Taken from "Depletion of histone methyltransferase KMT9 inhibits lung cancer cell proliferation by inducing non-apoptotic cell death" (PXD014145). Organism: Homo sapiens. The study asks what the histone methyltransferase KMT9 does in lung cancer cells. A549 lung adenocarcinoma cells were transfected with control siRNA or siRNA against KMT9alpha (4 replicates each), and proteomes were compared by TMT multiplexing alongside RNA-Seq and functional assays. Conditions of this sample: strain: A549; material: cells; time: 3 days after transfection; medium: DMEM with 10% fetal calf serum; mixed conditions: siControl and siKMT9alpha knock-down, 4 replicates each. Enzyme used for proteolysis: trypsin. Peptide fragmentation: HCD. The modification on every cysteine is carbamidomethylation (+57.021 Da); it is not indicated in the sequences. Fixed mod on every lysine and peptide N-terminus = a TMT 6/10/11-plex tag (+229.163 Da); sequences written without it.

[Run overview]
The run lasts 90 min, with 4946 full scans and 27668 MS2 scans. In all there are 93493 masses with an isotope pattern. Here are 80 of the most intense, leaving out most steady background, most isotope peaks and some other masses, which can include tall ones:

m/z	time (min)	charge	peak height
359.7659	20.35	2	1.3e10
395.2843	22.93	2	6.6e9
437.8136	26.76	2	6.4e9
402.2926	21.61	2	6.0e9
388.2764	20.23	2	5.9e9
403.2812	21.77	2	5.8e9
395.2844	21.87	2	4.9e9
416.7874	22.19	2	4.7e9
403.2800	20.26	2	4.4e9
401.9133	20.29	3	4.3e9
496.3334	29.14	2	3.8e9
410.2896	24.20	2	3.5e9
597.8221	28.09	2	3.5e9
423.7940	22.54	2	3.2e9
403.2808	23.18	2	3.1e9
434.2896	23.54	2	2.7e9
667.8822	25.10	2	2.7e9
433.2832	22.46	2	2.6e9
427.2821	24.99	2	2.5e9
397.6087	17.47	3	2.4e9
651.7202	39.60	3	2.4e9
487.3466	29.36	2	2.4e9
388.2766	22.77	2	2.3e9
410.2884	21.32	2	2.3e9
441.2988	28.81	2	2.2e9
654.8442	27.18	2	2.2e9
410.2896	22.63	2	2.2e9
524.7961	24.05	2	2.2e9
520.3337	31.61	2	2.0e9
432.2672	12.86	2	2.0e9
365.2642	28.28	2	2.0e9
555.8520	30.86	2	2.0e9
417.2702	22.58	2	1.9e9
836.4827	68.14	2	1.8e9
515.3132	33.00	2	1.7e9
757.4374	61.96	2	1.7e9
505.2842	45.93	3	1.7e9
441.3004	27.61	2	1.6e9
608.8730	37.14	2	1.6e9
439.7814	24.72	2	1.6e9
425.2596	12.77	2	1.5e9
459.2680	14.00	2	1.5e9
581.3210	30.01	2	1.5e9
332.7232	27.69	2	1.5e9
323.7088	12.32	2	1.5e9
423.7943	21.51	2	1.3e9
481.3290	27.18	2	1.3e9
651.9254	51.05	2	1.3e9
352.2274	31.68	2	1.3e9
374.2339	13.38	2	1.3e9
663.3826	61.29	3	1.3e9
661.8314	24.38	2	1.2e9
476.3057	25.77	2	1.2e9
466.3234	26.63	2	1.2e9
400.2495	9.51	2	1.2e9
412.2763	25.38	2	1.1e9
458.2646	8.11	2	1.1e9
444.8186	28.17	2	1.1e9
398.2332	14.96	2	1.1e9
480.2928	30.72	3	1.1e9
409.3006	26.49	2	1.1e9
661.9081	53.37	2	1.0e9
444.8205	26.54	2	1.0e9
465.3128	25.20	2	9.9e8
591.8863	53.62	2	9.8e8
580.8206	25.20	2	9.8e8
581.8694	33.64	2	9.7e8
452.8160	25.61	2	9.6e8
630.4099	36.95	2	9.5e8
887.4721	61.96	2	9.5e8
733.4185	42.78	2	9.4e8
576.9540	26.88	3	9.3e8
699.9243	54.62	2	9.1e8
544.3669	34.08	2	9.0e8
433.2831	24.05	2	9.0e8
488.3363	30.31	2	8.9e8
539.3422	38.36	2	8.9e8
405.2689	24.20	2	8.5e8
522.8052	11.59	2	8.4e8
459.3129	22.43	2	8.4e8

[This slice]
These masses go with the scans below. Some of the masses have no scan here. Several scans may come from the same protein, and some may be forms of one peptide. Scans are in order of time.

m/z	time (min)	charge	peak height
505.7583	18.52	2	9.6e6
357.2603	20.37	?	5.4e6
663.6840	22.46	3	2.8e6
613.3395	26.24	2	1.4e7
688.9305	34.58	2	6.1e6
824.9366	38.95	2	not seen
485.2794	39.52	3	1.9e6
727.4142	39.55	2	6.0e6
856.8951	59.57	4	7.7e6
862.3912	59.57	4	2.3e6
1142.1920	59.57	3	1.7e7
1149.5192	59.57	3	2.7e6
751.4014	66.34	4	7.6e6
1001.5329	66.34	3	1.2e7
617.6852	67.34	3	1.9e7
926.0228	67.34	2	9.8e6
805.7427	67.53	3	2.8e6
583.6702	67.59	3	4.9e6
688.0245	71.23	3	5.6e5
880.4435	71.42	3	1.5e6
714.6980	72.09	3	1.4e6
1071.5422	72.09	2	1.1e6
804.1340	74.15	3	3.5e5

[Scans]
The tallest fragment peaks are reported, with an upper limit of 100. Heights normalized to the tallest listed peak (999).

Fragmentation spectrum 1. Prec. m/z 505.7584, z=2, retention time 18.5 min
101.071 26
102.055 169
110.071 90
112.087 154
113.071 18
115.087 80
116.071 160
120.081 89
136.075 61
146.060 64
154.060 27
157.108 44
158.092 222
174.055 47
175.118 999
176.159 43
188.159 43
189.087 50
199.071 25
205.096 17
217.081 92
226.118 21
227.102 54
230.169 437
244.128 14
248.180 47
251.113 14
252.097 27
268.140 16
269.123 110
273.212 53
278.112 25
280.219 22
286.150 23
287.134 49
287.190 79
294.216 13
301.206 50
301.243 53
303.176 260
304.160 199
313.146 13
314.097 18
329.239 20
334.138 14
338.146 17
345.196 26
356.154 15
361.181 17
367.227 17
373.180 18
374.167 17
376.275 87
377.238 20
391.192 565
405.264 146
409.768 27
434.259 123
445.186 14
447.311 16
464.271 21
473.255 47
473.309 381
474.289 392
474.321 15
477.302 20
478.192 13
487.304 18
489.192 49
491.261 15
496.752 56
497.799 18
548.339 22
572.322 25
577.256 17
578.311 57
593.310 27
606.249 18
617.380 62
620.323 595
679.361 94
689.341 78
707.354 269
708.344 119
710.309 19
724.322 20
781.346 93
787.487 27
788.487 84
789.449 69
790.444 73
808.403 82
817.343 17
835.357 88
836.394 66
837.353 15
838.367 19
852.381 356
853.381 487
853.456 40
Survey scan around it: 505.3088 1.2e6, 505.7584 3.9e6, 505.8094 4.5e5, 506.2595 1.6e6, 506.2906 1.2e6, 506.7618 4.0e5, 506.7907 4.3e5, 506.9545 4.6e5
Labelled peaks: {"102.055": "imm(E)", "112.087": "imm(R-NH3)", "120.081": "imm(F)", "157.108": "y1-H2O", "158.092": "y1-NH3", "175.118": "y1", "230.169": "whole tag", "286.150": "y2-H2O", "287.134": "y2-NH3", "287.190": "b1", "304.160": "y2", "334.138": "int. FAD", "373.180": "y3-H2O", "374.167": "y3-NH3", "391.192": "y3", "434.259": "b2", "477.302": "a3", "489.192": "y4-NH3", "496.752": "precursor-H2O²⁺", "577.256": "y5", "620.323": "b4", "679.361": "a5", "689.341": "b5-H2O", "707.354": "b5", "724.322": "y6", "808.403": "a6", "836.394": "b6"}
Proposed sequence: GFADSER
ID confidence: highly likely
Close rivals: none in contention

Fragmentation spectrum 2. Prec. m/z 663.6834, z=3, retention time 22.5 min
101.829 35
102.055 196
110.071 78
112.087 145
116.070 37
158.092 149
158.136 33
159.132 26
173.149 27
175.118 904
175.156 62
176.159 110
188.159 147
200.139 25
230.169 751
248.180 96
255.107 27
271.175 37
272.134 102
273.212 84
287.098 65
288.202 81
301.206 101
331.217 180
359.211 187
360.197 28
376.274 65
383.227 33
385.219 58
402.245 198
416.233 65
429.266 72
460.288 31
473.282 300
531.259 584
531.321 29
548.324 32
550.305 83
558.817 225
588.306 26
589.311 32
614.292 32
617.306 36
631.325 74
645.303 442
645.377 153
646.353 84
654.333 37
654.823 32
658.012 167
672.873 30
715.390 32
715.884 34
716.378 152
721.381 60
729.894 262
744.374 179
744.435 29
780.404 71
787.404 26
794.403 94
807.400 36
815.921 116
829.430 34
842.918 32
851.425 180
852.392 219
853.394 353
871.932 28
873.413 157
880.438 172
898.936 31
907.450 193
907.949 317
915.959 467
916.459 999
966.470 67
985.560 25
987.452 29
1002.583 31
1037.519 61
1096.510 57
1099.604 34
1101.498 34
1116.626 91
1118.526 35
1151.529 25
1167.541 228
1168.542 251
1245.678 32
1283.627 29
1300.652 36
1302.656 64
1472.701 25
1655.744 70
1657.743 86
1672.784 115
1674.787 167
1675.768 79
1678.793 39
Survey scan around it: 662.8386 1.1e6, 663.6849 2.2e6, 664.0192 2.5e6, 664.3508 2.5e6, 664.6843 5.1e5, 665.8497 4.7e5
Labelled peaks: {"102.055": "imm(E)", "112.087": "imm(R-NH3)", "158.092": "y1-NH3", "175.118": "y1", "230.169": "whole tag", "271.175": "y2-NH3", "287.098": "int. GDN", "288.202": "y2", "331.217": "a1", "359.211": "b1", "385.219": "y3-NH3", "402.245": "y3", "416.233": "b2", "531.259": "b3", "550.305": "y7-NH3²⁺", "558.817": "y7²⁺", "617.306": "a4", "645.303": "b4", "658.012": "precursor-NH3³⁺", "672.873": "y9²⁺", "715.390": "int. ENNK", "716.378": "a5", "744.374": "b5", "787.404": "y11²⁺", "794.403": "b10²⁺", "807.400": "y12-NH3²⁺", "815.921": "y12²⁺", "842.918": "b11-NH3²⁺", "851.425": "b11²⁺", "873.413": "b6", "985.560": "y6-NH3", "987.452": "b7", "1002.583": "y6", "1099.604": "y7-NH3", "1101.498": "b8", "1116.626": "y7", "1245.678": "y8"}
Proposed sequence: EGDNVENNKENLR
ID confidence: almost certain
Close rivals: none in contention

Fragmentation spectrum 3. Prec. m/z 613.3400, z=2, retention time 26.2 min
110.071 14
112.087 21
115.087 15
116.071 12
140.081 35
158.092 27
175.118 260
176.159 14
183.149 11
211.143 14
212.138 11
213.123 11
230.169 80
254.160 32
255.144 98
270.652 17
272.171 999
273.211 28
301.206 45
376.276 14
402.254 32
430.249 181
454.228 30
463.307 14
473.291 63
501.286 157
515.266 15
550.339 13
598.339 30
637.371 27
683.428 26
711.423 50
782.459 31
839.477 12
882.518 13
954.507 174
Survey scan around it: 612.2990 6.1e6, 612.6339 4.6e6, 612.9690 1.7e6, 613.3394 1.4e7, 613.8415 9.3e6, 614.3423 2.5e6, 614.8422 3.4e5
Labelled peaks: {"112.087": "imm(R-NH3)", "158.092": "y1-NH3", "175.118": "y1", "183.149": "int. PL-CO", "211.143": "int. PL", "230.169": "whole tag", "254.160": "y2-H2O", "255.144": "y2-NH3", "272.171": "y2", "273.211": "a1", "301.206": "b1", "402.254": "a2", "430.249": "b2", "454.228": "int. PLAGD", "473.291": "a3", "501.286": "b3", "598.339": "b4", "683.428": "a5", "711.423": "b5", "782.459": "b6", "839.477": "b7", "954.507": "b8"}
Proposed sequence: AEAPLAGDPR
ID confidence: almost certain
Close rivals: none in contention

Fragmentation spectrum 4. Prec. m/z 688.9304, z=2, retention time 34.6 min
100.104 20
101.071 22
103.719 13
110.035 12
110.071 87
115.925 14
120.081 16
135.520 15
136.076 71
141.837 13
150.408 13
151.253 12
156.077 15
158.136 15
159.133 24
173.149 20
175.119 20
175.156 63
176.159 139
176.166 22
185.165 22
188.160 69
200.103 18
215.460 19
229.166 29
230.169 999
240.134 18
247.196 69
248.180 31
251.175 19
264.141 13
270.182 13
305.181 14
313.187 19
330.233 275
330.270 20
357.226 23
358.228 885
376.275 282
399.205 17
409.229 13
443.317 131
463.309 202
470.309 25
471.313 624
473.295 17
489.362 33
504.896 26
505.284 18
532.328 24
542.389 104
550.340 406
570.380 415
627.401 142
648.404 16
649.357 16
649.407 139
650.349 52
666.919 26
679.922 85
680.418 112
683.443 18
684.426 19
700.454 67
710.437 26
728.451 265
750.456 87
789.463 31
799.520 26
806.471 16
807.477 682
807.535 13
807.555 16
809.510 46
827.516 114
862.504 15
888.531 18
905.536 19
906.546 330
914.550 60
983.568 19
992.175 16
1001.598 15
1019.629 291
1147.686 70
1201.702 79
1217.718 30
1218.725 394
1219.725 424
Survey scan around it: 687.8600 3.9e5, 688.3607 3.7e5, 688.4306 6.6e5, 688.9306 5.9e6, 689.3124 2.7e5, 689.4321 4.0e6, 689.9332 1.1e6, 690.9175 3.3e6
Labelled peaks: {"101.071": "imm(Q)", "230.169": "whole tag", "270.182": "int. LVG", "330.233": "a1", "358.228": "b1", "376.275": "y1", "443.317": "a2", "463.309": "y2", "471.313": "b2", "532.328": "y3-H2O", "542.389": "a3", "550.340": "y3", "570.380": "b3", "627.401": "b4", "649.407": "y4", "679.922": "precursor-H2O²⁺", "680.418": "precursor-NH3²⁺", "700.454": "a5", "710.437": "b5-H2O", "728.451": "b5", "750.456": "y5", "789.463": "y6-H2O", "799.520": "a6", "807.477": "y6", "809.510": "b6-H2O", "827.516": "b6", "888.531": "y7-H2O", "906.546": "y7", "914.550": "b7", "983.568": "b8-H2O", "1019.629": "y8"}
Proposed sequence: QLVGTVSSK
ID confidence: almost certain
Close rivals: none in contention

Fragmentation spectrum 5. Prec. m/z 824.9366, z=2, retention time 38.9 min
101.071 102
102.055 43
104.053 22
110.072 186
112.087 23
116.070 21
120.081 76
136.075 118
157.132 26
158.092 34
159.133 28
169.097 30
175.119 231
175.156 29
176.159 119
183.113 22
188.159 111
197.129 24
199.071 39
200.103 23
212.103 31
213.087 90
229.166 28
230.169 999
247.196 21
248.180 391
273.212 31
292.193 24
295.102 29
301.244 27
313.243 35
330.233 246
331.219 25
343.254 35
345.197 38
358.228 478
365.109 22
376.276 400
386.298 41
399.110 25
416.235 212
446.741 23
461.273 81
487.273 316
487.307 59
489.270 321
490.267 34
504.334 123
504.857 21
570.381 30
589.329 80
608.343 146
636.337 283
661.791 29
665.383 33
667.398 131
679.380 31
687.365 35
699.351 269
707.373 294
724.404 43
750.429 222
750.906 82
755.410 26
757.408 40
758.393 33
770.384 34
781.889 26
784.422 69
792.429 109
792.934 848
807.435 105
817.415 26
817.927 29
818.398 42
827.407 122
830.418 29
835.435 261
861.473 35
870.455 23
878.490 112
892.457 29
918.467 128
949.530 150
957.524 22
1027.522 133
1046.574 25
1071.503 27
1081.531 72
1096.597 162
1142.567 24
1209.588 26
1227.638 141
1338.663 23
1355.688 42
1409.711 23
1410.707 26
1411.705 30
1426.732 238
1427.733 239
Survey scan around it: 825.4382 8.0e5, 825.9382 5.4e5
Labelled peaks: {"101.071": "imm(Q)", "104.053": "imm(M)", "120.081": "imm(F)", "136.075": "imm(Y)", "230.169": "whole tag", "330.233": "a1", "358.228": "b1", "376.276": "y1", "461.273": "a2", "487.307": "y2-NH3", "489.270": "b2", "504.334": "y2", "608.343": "a3", "636.337": "b3", "667.398": "y3", "679.380": "a4", "707.373": "b4", "792.934": "precursor-CH4SO²⁺", "807.435": "a5", "817.415": "b5-H2O", "835.435": "b5", "878.490": "y5-CH4SO", "918.467": "b6-CH4SO", "949.530": "y6-CH4SO", "1081.531": "b7-CH4SO", "1096.597": "y7-CH4SO", "1209.588": "b8-CH4SO", "1227.638": "y8-CH4SO"}
Proposed sequence: QMFAQM[+15.9949]YQK
ID confidence: almost certain
Close rivals: none in contention

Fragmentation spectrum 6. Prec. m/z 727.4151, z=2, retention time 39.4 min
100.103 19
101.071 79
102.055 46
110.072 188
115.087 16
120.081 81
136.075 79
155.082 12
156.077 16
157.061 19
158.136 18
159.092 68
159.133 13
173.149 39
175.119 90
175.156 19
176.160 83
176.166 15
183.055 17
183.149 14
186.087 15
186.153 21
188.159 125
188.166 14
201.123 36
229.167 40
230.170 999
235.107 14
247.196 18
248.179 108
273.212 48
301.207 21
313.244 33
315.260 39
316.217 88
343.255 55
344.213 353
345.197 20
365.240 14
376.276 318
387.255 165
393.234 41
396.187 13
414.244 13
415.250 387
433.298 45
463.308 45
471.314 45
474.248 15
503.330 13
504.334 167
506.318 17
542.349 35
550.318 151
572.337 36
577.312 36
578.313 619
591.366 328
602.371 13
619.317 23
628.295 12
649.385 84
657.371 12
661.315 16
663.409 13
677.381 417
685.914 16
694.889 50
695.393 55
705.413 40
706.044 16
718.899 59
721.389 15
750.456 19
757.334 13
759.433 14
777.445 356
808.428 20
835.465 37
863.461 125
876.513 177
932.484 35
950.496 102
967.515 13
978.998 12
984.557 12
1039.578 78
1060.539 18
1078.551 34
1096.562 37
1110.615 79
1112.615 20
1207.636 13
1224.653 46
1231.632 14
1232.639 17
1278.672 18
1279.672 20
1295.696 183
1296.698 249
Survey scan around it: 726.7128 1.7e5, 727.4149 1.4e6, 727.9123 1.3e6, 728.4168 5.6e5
Labelled peaks: {"101.071": "imm(Q)", "136.075": "imm(Y)", "159.092": "imm(W)", "230.170": "whole tag", "235.107": "int. AY", "316.217": "a1", "344.213": "b1", "376.276": "y1", "387.255": "a2", "415.250": "b2", "504.334": "y2", "550.318": "a3", "578.313": "b3", "591.366": "y3", "649.385": "a4", "677.381": "b4", "718.899": "precursor-NH3²⁺", "759.433": "y4-H2O", "777.445": "y4", "835.465": "a5", "863.461": "b5", "876.513": "y5", "932.484": "b6-H2O", "950.496": "b6", "1039.578": "y6", "1060.539": "b7-H2O", "1078.551": "b7", "1110.615": "y7"}
Proposed sequence: NAYVWSQK
ID confidence: almost certain
Close rivals: none in contention
Likely also present: LQAYTSVSK/2 at m/z 727.94, with y2 463.308, b2 471.314, b3 542.349, b4 705.413, y5 750.456, y7 984.557, y8 1112.615

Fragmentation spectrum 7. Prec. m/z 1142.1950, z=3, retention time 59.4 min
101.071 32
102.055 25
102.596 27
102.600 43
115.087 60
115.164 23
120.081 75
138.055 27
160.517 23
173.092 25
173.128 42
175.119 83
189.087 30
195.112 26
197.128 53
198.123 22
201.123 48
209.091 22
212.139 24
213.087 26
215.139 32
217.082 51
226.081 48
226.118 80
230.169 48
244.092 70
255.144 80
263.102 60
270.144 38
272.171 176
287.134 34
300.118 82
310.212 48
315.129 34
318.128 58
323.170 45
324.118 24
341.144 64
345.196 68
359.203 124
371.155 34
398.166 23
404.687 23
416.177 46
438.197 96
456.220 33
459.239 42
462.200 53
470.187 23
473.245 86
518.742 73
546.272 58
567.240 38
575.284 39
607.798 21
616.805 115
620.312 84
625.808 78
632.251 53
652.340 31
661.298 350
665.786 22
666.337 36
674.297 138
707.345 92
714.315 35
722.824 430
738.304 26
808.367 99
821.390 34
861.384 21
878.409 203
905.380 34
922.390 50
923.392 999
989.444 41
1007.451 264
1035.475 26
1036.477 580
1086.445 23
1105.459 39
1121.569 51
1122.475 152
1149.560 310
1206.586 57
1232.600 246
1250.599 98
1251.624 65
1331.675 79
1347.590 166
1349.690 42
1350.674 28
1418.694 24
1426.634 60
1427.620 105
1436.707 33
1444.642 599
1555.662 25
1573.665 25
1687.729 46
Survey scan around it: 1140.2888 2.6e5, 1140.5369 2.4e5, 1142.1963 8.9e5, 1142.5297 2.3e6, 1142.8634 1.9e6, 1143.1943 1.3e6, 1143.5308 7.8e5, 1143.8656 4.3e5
Labelled peaks: {"101.071": "imm(Q)", "102.055": "imm(E)", "120.081": "imm(F)", "173.092": "int. TA", "173.128": "int. TV-CO", "175.119": "y1", "189.087": "int. SE-CO", "195.112": "int. PP", "197.128": "int. LT-H2O", "198.123": "int. PQ-CO", "201.123": "int. TV", "215.139": "int. LT", "217.082": "int. SE", "226.081": "int. NE-H2O", "226.118": "int. PQ", "230.169": "whole tag", "244.092": "int. NE", "255.144": "y2-NH3", "263.102": "int. DF", "272.171": "y2", "287.134": "int. TAN", "300.118": "int. SET-H2O", "315.129": "int. ANE", "318.128": "int. SET", "323.170": "int. PPQ", "341.144": "int. NEP", "345.196": "b1", "359.203": "y3", "416.177": "int. ETAN", "438.197": "int. NEPP", "456.220": "y4-NH3", "459.239": "b2", "470.187": "int. PQDE", "473.245": "y4", "546.272": "b3", "567.240": "int. PPQDE", "620.312": "y5", "661.298": "b4", "665.786": "y12-NH3²⁺", "674.297": "y12²⁺", "707.345": "y6", "714.315": "y13-NH3²⁺", "722.824": "y13²⁺", "808.367": "b5", "821.390": "y7", "861.384": "y8-NH3", "878.409": "y8", "905.380": "b6-H2O", "923.392": "b6", "989.444": "y9-H2O", "1007.451": "y9", "1036.477": "b7", "1105.459": "y10-NH3", "1121.569": "a8", "1122.475": "y10", "1149.560": "b8", "1232.600": "b9-H2O", "1250.599": "b9", "1331.675": "b10-H2O", "1347.590": "y12", "1418.694": "b11-H2O", "1426.634": "y13-H2O", "1427.620": "y13-NH3", "1436.707": "b11", "1444.642": "y13", "1555.662": "y14-H2O", "1687.729": "y15"}
Proposed sequence: DNSDFDLLTVSETANEPPQDEGNSFNSPR
ID confidence: almost certain
Close rivals: none in contention

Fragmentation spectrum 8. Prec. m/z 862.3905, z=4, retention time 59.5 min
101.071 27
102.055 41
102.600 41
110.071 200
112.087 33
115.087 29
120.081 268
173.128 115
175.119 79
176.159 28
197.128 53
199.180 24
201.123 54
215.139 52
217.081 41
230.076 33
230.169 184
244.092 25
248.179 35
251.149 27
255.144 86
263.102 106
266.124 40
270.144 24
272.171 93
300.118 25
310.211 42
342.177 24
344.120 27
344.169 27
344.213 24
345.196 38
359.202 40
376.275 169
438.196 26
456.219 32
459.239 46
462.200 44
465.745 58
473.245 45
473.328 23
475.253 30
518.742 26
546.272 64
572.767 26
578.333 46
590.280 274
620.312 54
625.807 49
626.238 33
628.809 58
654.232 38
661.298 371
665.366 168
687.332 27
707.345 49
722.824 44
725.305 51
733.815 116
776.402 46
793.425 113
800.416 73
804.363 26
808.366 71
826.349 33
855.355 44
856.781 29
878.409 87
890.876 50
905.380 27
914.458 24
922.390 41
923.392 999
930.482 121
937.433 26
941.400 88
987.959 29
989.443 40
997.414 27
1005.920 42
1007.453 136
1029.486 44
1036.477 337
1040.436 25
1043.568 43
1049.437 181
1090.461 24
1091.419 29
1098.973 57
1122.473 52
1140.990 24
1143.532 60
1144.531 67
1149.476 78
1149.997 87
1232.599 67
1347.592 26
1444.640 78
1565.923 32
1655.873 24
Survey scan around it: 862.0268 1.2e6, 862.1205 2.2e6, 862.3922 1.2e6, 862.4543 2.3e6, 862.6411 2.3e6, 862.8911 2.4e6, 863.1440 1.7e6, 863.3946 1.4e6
Against scan 7, this peptide measures about 21.97 Da heavier. Recurring here: scan 7's y5, y6, y8, y9, y10, y12, y13 and y13²⁺.
Labelled peaks: {"101.071": "imm(Q)", "102.055": "imm(E)", "112.087": "imm(R-NH3)", "120.081": "imm(F)", "173.128": "int. TV-CO", "175.119": "y1", "197.128": "int. LT-H2O", "201.123": "int. TV", "215.139": "int. LT", "217.081": "int. SE", "230.169": "whole tag", "244.092": "int. QD", "255.144": "y2-NH3", "263.102": "int. DF", "272.171": "y2", "342.177": "y3-NH3", "345.196": "b1", "359.202": "y3", "438.196": "int. PPQD", "456.219": "y4-NH3", "459.239": "b2", "473.245": "y4", "546.272": "b3", "620.312": "y5", "661.298": "b4", "707.345": "y6", "722.824": "y13²⁺", "804.363": "y7-NH3", "808.366": "b5", "855.355": "y15²⁺", "878.409": "y8", "890.876": "y16²⁺", "905.380": "b6-H2O", "923.392": "b6", "941.400": "y17²⁺", "989.443": "y9-H2O", "997.414": "y18-NH3²⁺", "1005.920": "y18²⁺", "1007.453": "y9", "1036.477": "b7", "1040.436": "y19-H2O²⁺", "1049.437": "y19²⁺", "1090.461": "y20-NH3²⁺", "1098.973": "y20²⁺", "1122.473": "y10", "1140.990": "y21-NH3²⁺", "1232.599": "b9-H2O", "1347.592": "y12", "1444.640": "y13"}
Proposed sequence: DNSDFDLLTVSETANEPPQDEGNSFNSPR plus a sodium ion in place of a proton (+21.982 Da), site not determined
ID confidence: highly likely
Close rivals: none in contention

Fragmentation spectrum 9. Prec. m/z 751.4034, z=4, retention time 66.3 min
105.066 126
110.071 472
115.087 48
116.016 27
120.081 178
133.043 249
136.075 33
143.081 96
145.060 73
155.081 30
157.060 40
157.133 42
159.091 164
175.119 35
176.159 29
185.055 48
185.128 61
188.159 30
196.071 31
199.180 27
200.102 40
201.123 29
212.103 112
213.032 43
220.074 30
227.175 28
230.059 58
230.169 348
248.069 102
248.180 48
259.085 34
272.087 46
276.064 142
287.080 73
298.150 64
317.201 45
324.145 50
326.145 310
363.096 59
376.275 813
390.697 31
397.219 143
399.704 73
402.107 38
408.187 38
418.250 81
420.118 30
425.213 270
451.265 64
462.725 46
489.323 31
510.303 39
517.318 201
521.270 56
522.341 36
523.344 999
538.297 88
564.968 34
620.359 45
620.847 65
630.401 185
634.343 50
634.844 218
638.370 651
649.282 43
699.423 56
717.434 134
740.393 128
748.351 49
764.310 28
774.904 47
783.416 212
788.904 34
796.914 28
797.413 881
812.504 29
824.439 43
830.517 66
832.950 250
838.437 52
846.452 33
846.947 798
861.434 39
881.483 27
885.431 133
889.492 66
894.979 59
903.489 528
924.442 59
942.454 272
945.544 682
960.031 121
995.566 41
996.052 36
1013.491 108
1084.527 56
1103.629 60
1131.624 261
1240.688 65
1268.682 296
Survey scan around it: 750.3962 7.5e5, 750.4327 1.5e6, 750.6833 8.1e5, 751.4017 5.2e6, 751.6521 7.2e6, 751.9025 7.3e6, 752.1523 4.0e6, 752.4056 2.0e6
Labelled peaks: {"110.071": "imm(H)", "115.087": "int. AA-CO", "120.081": "imm(F)", "133.043": "imm(C(cam))", "143.081": "int. AA", "145.060": "int. GS", "157.133": "int. LA-CO", "159.091": "imm(W)", "185.128": "int. LA", "199.180": "int. LL-CO", "200.102": "int. AAG", "201.123": "int. TV", "212.103": "int. PN", "220.074": "int. SC-CO", "227.175": "int. LL", "230.059": "int. SC-H2O", "230.169": "whole tag", "248.069": "int. SC", "276.064": "int. CD", "317.201": "b1", "324.145": "int. WH", "326.145": "int. PNN", "363.096": "int. SCD", "376.275": "y1", "390.697": "y4-H2O²⁺", "399.704": "y4²⁺", "418.250": "b2", "420.118": "int. GSCD", "425.213": "int. PNNV", "462.725": "y6-H2O²⁺", "489.323": "a3", "517.318": "b3", "523.344": "y2", "538.297": "int. PNNVL", "620.359": "y3-H2O", "630.401": "b4", "634.844": "b9²⁺", "638.370": "y3", "699.423": "b5-H2O", "717.434": "b5", "740.393": "b11²⁺", "788.904": "b12-NH3²⁺", "797.413": "b12²⁺", "812.504": "b6-H2O", "830.517": "b6", "838.437": "b13-NH3²⁺", "846.947": "b13²⁺", "885.431": "y5", "894.979": "b14-NH3²⁺", "903.489": "b14²⁺", "924.442": "y6-H2O", "942.454": "y6", "945.544": "b7", "960.031": "b15²⁺", "1013.491": "y7", "1084.527": "y8", "1103.629": "a8", "1131.624": "b8", "1240.688": "a9", "1268.682": "b9"}
Proposed sequence: STVLSLDWHPNNVLLAAGSCDFK
ID confidence: almost certain
Close rivals: none in contention

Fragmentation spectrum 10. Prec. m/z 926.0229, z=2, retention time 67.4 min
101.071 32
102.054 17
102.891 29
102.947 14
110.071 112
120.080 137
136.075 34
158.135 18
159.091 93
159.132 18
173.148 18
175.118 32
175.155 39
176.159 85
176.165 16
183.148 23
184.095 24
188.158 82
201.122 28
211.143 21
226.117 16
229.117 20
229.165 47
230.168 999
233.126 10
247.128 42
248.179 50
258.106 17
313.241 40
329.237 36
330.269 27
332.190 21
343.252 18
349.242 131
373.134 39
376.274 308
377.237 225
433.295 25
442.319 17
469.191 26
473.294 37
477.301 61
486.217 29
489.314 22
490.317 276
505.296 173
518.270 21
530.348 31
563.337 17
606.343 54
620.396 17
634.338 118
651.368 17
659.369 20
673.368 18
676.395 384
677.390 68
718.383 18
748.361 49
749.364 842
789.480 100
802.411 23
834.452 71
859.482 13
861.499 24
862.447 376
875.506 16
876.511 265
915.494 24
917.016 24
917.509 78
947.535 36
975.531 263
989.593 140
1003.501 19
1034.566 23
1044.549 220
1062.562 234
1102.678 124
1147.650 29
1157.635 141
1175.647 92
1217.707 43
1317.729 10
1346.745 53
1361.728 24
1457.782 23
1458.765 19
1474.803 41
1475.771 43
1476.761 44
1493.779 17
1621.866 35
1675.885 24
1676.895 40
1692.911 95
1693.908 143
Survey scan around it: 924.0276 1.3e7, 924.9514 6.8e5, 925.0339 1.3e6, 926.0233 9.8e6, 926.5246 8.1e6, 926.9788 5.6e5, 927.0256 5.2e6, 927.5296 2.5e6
Labelled peaks: {"101.071": "imm(Q)", "102.054": "imm(E)", "120.080": "imm(F)", "159.091": "imm(W)", "201.122": "int. IS", "229.117": "int. DI", "230.168": "whole tag", "258.106": "int. QE", "349.242": "a1", "373.134": "int. QED", "376.274": "y1", "377.237": "b1", "473.294": "y2-NH3", "477.301": "a2", "486.217": "int. QEDI", "490.317": "y2", "505.296": "b2", "606.343": "a3", "634.338": "b3", "659.369": "y3-NH3", "676.395": "y3", "749.364": "b4", "789.480": "y4", "834.452": "a5", "859.482": "y5-NH3", "862.447": "b5", "876.511": "y5", "917.016": "precursor-H2O²⁺", "917.509": "precursor-NH3²⁺", "947.535": "a6", "975.531": "b6", "989.593": "y6", "1034.566": "a7", "1044.549": "b7-H2O", "1062.562": "b7", "1102.678": "y7", "1147.650": "a8", "1157.635": "b8-H2O", "1175.647": "b8", "1217.707": "y8", "1346.745": "y9", "1361.728": "b9", "1474.803": "y10", "1475.771": "b10"}
Proposed sequence: FQEDIISIWNK
ID confidence: almost certain
Close rivals: none in contention

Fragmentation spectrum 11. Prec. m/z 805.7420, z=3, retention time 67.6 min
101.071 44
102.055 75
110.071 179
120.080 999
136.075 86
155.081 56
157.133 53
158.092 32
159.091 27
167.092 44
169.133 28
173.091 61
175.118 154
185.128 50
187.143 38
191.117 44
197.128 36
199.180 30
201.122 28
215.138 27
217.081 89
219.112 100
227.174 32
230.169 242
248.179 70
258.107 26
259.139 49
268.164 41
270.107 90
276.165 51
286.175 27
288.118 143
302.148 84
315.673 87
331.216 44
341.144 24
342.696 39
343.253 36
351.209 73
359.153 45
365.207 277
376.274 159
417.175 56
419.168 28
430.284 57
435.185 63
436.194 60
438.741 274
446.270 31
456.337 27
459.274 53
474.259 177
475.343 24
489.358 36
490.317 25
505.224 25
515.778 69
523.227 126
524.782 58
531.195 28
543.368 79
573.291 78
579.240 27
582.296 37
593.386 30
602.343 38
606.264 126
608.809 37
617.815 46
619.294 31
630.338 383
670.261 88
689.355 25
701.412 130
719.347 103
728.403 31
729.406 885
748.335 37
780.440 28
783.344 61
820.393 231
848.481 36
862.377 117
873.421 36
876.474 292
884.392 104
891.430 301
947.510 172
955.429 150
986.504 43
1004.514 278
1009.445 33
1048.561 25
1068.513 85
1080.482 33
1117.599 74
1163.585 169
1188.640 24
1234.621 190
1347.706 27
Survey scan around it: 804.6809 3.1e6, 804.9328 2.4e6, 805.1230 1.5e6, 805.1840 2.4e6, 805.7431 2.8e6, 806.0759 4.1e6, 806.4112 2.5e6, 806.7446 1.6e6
Labelled peaks: {"101.071": "imm(Q)", "120.080": "imm(F)", "155.081": "int. AT-H2O", "157.133": "int. AI-CO", "158.092": "y1-NH3", "173.091": "int. AT", "175.118": "y1", "185.128": "int. AI", "187.143": "int. TL-CO", "191.117": "int. FA-CO", "197.128": "int. TL-H2O", "199.180": "int. IL-CO", "215.138": "int. TL", "217.081": "int. TD", "219.112": "int. FA", "227.174": "int. IL", "230.169": "whole tag", "259.139": "y2-NH3", "268.164": "int. LAT-H2O", "270.107": "int. ATD-H2O", "276.165": "y2", "286.175": "int. LAT", "288.118": "int. ATD", "331.216": "b1", "359.153": "int. ATDA", "419.168": "y3-NH3", "435.185": "int. FATD", "436.194": "y3", "459.274": "b2", "523.227": "y4", "582.296": "y10-H2O²⁺", "602.343": "a4", "606.264": "y5-CH4SO", "617.815": "y11-H2O²⁺", "630.338": "b4", "670.261": "y5", "701.412": "a5", "719.347": "y6-CH4SO", "729.406": "b5", "783.344": "y6", "820.393": "y7-CH4SO", "848.481": "a6", "876.474": "b6", "884.392": "y7", "891.430": "y8-CH4SO", "947.510": "b7", "955.429": "y8", "1004.514": "y9-CH4SO", "1048.561": "b8", "1068.513": "y9", "1117.599": "y10-CH4SO", "1163.585": "b9", "1188.640": "y11-CH4SO", "1234.621": "b10", "1347.706": "b11"}
Proposed sequence: TQGNVFATDAILATLM[+15.9949]SCTR
ID confidence: almost certain
Close rivals: none in contention

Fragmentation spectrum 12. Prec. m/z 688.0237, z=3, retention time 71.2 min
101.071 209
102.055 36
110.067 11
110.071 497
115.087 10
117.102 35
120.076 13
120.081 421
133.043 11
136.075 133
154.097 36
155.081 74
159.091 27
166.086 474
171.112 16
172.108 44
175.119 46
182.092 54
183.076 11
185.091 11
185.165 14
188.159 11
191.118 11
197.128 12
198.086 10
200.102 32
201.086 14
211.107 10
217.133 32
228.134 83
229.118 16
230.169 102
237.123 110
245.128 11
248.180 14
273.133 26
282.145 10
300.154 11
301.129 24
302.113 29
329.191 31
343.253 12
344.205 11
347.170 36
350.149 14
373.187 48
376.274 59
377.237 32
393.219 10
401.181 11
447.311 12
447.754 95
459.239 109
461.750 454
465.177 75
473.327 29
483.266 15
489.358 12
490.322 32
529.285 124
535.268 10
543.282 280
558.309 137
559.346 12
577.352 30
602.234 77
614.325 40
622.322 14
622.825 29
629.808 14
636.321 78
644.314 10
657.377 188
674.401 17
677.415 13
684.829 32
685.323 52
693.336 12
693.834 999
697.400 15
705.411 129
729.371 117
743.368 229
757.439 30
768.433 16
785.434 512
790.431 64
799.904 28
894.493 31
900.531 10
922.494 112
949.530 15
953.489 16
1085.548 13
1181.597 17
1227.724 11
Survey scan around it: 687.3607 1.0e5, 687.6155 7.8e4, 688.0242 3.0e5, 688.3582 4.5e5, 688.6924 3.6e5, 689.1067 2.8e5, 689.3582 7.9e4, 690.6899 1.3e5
Labelled peaks: {"101.071": "imm(Q)", "110.071": "imm(H)", "120.081": "imm(F)", "136.075": "imm(Y)", "159.091": "imm(W)", "166.086": "y1", "172.108": "int. QA-CO", "200.102": "int. QA", "228.134": "int. VQ", "230.169": "whole tag", "237.123": "y2", "273.133": "int. HY-CO", "301.129": "int. HY", "302.113": "int. WD", "347.170": "y3-H2O", "350.149": "int. YW", "401.181": "int. WDV", "459.239": "b2", "461.750": "b6²⁺", "465.177": "int. YWD", "543.282": "b7²⁺", "558.309": "b3", "602.234": "int. HYWD", "636.321": "b8²⁺", "657.377": "b4", "684.829": "b9-H2O²⁺", "685.323": "b9-NH3²⁺", "693.834": "b9²⁺", "743.368": "b10²⁺", "757.439": "a5", "785.434": "b5", "799.904": "b11²⁺", "894.493": "a6", "922.494": "b6", "1085.548": "b7"}
Proposed sequence: NDVVQHYWDVLVQAF
ID confidence: almost certain
Close rivals: none in contention

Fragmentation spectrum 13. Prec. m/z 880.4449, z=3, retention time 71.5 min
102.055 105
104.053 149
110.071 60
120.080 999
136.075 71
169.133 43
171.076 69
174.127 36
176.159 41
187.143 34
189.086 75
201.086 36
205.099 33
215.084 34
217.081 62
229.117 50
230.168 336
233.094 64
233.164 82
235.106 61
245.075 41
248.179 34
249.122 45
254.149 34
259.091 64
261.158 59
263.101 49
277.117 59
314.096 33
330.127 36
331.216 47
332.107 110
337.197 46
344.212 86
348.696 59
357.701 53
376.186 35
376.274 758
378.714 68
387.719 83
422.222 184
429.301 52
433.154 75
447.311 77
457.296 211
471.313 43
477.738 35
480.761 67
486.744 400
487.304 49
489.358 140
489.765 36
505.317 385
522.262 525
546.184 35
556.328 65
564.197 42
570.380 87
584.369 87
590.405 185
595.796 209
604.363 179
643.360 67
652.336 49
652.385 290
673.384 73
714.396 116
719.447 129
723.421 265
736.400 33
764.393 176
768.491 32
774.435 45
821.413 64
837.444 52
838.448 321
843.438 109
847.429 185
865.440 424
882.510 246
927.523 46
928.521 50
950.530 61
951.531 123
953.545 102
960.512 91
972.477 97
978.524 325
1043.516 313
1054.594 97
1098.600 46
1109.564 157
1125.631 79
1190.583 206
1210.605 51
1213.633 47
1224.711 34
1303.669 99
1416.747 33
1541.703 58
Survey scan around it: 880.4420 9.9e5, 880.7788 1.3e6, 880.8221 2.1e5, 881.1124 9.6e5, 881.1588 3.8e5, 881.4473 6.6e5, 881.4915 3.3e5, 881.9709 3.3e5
Labelled peaks: {"102.055": "imm(E)", "104.053": "imm(M)", "120.080": "imm(F)", "171.076": "int. TS-H2O", "189.086": "int. TS", "205.099": "int. MT-CO", "215.084": "int. MT-H2O", "217.081": "int. SE", "229.117": "int. LD", "230.168": "whole tag", "233.094": "int. MT", "233.164": "int. IF-CO", "235.106": "int. DF-CO", "245.075": "int. ED", "249.122": "int. FE-CO", "261.158": "int. IF", "263.101": "int. DF", "277.117": "int. FE", "314.096": "int. SED-H2O", "332.107": "int. SED", "344.212": "b1", "376.186": "int. DFL", "376.274": "y1", "429.301": "a2", "433.154": "int. TSED", "457.296": "b2", "487.304": "y2-H2O", "505.317": "y2", "604.363": "b3", "652.385": "y3", "723.421": "y4", "736.400": "a4", "764.393": "b4", "837.444": "a5", "838.448": "y5", "847.429": "b5-H2O", "865.440": "b5", "950.530": "a6", "951.531": "y6", "960.512": "b6-H2O", "978.524": "b6", "1098.600": "y7", "1109.564": "b7", "1210.605": "b8", "1213.633": "y8", "1541.703": "b11"}
Proposed sequence: NIFCTIMTSEDFLDAFEK
ID confidence: almost certain
Close rivals: none in contention

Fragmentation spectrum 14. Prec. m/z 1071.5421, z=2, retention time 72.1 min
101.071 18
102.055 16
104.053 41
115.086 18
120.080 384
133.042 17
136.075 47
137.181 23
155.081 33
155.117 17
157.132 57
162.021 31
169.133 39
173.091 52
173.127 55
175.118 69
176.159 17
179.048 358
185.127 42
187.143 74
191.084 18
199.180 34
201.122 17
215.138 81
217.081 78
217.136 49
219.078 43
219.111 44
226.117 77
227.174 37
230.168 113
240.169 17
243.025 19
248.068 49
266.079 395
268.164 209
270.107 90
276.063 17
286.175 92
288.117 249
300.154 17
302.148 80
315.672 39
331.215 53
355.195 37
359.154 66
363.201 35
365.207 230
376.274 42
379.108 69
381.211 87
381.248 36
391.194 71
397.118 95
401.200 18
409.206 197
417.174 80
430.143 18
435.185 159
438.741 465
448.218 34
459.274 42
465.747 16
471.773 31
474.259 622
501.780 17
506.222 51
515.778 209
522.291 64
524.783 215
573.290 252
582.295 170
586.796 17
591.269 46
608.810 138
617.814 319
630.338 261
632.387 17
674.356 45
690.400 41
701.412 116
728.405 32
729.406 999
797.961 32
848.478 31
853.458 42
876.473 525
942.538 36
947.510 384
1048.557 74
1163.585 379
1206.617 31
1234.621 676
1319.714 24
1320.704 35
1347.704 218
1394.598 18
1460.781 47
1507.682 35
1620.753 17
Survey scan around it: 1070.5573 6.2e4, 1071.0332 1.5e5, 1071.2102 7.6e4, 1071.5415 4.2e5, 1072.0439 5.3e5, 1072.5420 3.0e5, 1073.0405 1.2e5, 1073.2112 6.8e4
Compared with scan 11, this peptide measures about 273.13 Da lighter. Shared peaks include scan 11's b4, b5, b6, b7, b8, b9, b10 and b11. Shifted by that mass: scan 11's y5 to 397.118 (y3 here).
Labelled peaks: {"101.071": "imm(Q)", "104.053": "imm(M)", "120.080": "imm(F)", "133.042": "imm(C(cam))", "155.081": "int. AT-H2O", "157.132": "int. AI-CO", "173.091": "int. AT", "179.048": "y1", "185.127": "int. AI", "187.143": "int. TL-CO", "191.084": "int. MS-CO", "199.180": "int. IL-CO", "215.138": "int. TL", "217.081": "int. TD", "219.078": "int. MS", "219.111": "int. FA", "227.174": "int. IL", "230.168": "whole tag", "248.068": "y2-H2O", "266.079": "y2", "268.164": "int. LAT-H2O", "270.107": "int. ATD-H2O", "286.175": "int. LAT", "288.117": "int. ATD", "300.154": "int. DAI", "331.215": "b1", "359.154": "int. ATDA", "379.108": "y3-H2O", "397.118": "y3", "401.200": "int. TDAI", "435.185": "int. FATD", "459.274": "b2", "630.338": "b4", "701.412": "a5", "729.406": "b5", "848.478": "a6", "876.473": "b6", "947.510": "b7", "1048.557": "b8", "1163.585": "b9", "1234.621": "b10", "1319.714": "a11", "1347.704": "b11", "1460.781": "b12"}
Proposed sequence: TQGNVFATDAILATLMSC
ID confidence: almost certain
Close rivals: none in contention

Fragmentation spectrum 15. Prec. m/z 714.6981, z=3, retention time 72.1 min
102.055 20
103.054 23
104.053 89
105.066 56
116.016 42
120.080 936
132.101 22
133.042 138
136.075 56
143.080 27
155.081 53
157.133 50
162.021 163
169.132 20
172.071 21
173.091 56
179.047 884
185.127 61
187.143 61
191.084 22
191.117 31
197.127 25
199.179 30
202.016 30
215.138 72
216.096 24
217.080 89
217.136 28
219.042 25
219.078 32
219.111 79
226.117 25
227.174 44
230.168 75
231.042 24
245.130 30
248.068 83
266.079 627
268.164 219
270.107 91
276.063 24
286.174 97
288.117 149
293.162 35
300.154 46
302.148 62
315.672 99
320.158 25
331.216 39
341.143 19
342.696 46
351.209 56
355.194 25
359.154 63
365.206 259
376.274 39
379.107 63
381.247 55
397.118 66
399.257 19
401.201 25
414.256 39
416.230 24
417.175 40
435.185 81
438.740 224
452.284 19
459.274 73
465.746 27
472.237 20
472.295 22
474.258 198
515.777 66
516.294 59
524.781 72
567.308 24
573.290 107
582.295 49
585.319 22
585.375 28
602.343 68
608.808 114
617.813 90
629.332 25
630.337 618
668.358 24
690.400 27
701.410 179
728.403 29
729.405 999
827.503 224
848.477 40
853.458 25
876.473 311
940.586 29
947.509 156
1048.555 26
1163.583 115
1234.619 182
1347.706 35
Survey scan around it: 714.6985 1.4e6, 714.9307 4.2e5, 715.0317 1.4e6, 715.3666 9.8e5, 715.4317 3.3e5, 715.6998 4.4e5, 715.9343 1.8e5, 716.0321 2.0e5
The same neutral mass as scan 14, in a different charge state and at about the same time. Recurring here: scan 14's b7, b8, b9, b10, b11, y1, y2 and y3.
Labelled peaks: {"104.053": "imm(M)", "120.080": "imm(F)", "133.042": "imm(C(cam))", "155.081": "int. AT-H2O", "157.133": "int. AI-CO", "172.071": "int. GN", "173.091": "int. AT", "179.047": "y1", "185.127": "int. AI", "187.143": "int. TL-CO", "191.084": "int. MS-CO", "191.117": "int. FA-CO", "197.127": "int. TL-H2O", "199.179": "int. IL-CO", "215.138": "int. TL", "217.080": "int. TD", "217.136": "int. LM-CO", "219.078": "int. MS", "219.111": "int. FA", "227.174": "int. IL", "230.168": "whole tag", "245.130": "int. LM", "248.068": "y2-H2O", "266.079": "y2", "268.164": "int. LAT-H2O", "270.107": "int. ATD-H2O", "286.174": "int. LAT", "288.117": "int. ATD", "300.154": "int. DAI", "302.148": "int. FAT-H2O", "320.158": "int. FAT", "331.216": "b1", "359.154": "int. ATDA", "379.107": "y3-H2O", "397.118": "y3", "399.257": "int. ILAT", "401.201": "int. TDAI", "435.185": "int. FATD", "459.274": "b2", "516.294": "b3", "602.343": "a4", "630.337": "b4", "701.410": "a5", "729.405": "b5", "848.477": "a6", "876.473": "b6", "947.509": "b7", "1048.555": "b8", "1163.583": "b9", "1234.619": "b10", "1347.706": "b11"}
Proposed sequence: TQGNVFATDAILATLMSC
ID confidence: almost certain
Close rivals: none in contention

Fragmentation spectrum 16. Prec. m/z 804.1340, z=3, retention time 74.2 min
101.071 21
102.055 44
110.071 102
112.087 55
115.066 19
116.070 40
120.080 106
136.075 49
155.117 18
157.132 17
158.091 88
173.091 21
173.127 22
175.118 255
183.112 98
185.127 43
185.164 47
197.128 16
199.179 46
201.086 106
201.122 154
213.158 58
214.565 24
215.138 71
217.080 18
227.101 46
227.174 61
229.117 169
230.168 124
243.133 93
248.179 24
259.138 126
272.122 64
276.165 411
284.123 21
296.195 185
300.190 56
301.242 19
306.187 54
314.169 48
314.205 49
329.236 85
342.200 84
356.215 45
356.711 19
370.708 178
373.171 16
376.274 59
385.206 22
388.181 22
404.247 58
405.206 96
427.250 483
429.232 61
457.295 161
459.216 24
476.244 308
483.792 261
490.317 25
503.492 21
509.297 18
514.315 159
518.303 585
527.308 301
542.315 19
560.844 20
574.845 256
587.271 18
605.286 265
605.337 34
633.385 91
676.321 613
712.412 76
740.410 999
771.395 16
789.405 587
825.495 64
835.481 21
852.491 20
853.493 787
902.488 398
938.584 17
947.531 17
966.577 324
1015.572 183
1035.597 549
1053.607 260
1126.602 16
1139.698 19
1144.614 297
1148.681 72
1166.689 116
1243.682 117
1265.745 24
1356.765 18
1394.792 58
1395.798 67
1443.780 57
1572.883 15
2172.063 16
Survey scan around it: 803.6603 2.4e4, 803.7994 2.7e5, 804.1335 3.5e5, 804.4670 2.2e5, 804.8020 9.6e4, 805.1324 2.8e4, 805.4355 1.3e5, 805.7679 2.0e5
Labelled peaks: {"101.071": "imm(Q)", "102.055": "imm(E)", "112.087": "imm(R-NH3)", "157.132": "int. LA-CO", "158.091": "y1-NH3", "173.091": "int. AE-CO", "173.127": "int. IS-CO", "175.118": "y1", "183.112": "int. IS-H2O", "185.127": "int. LA", "185.164": "int. LV-CO", "199.179": "int. LI-CO", "201.086": "int. AE", "201.122": "int. IS", "213.158": "int. LV", "215.138": "int. EL-CO", "227.101": "int. PE", "227.174": "int. LI", "229.117": "int. VE", "230.168": "whole tag", "243.133": "int. EL", "259.138": "y2-NH3", "272.122": "int. AEA", "276.165": "y2", "284.123": "int. GPE", "296.195": "int. LIS-H2O", "300.190": "int. SLV", "301.242": "a1", "314.169": "int. LAE", "314.205": "int. LIS", "329.236": "b1", "342.200": "int. LVE", "356.215": "int. ELI", "385.206": "int. LAEA", "388.181": "y3-NH3", "405.206": "y3", "427.250": "int. ILAE", "429.232": "int. SLVE", "457.295": "b2", "459.216": "y4-NH3", "476.244": "y4", "514.315": "b3", "587.271": "y5-H2O", "605.286": "y5", "676.321": "y6", "712.412": "a5", "740.410": "b5", "771.395": "y7-H2O", "789.405": "y7", "825.495": "a6", "835.481": "y15²⁺", "853.493": "b6", "902.488": "y8", "938.584": "a7", "966.577": "b7", "1015.572": "y9", "1035.597": "b8-H2O", "1053.607": "b8", "1126.602": "y10-H2O", "1144.614": "y10", "1148.681": "b9-H2O", "1166.689": "b9", "1243.682": "y11", "1356.765": "y12", "1394.792": "b11", "1395.798": "b11 M+1"}
Proposed sequence: VQGPELISLVELILAEAETR via the M+1 peak
ID confidence: almost certain
Close rivals: none in contention

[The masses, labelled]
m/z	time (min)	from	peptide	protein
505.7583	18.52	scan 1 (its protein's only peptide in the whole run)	GFADSER	FNBP1L (rests on one peptide)
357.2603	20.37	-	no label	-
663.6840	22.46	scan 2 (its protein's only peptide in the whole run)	EGDNVENNKENLR	RASA2 (rests on one peptide)
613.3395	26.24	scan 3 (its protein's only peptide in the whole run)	AEAPLAGDPR	SGPP1 (rests on one peptide)
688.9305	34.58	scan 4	QLVGTVSSK	NOM1
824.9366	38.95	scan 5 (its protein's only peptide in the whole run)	QMFAQM[+15.9949]YQK	ANXA7 (rests on one peptide)
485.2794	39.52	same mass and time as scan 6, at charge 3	NAYVWSQK	ARPC1A
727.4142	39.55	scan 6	NAYVWSQK	ARPC1A
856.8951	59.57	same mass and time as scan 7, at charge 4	DNSDFDLLTVSETANEPPQDEGNSFNSPR	EIF3D
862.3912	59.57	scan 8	DNSDFDLLTVSETANEPPQDEGNSFNSPR with a sodium ion in place of a proton (+21.982 Da); the site is not settled	EIF3D
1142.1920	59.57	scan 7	DNSDFDLLTVSETANEPPQDEGNSFNSPR	EIF3D
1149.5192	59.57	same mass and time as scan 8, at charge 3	DNSDFDLLTVSETANEPPQDEGNSFNSPR + a sodium ion in place of a proton (+21.982 Da) (site open)	EIF3D
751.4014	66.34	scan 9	STVLSLDWHPNNVLLAAGSCDFK	ARPC1A (or a close relative)
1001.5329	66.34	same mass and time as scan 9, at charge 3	STVLSLDWHPNNVLLAAGSCDFK	ARPC1A (or a close relative)
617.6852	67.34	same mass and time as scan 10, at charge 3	FQEDIISIWNK	EIF4E2
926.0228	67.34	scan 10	FQEDIISIWNK	EIF4E2
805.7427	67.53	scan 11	TQGNVFATDAILATLM[+15.9949]SCTR	EIF3D
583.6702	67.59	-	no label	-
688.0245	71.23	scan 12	NDVVQHYWDVLVQAF	LAMP2
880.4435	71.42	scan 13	NIFCTIMTSEDFLDAFEK	NOM1
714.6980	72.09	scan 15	TQGNVFATDAILATLMSC	EIF3D
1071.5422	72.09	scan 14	TQGNVFATDAILATLMSC	EIF3D
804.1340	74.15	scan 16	VQGPELISLVELILAEAETR via the M+1 peak	INTS1

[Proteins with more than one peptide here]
- Scans 4 and 13: 2 peptides of Nucleolar MIF4G domain-containing protein 1 (NOM1, Q5C9Z4). These scans cover residues 633-641 and 658-675 of its 860 residues.
- Scans 6 and 9: 2 peptides of Actin-related protein 2/3 complex subunit 1A (ARPC1A, Q92747). These scans cover residues 75-82 and 143-165 of its 370 residues. 1 of the peptides could also come from a close relative.
- Scans 7, 8, 11, 14 and 15: 3 peptides of Eukaryotic translation initiation factor 3 subunit D (EIF3D, O15371). These scans cover residues 241-260 and 282-310 of its 548 residues.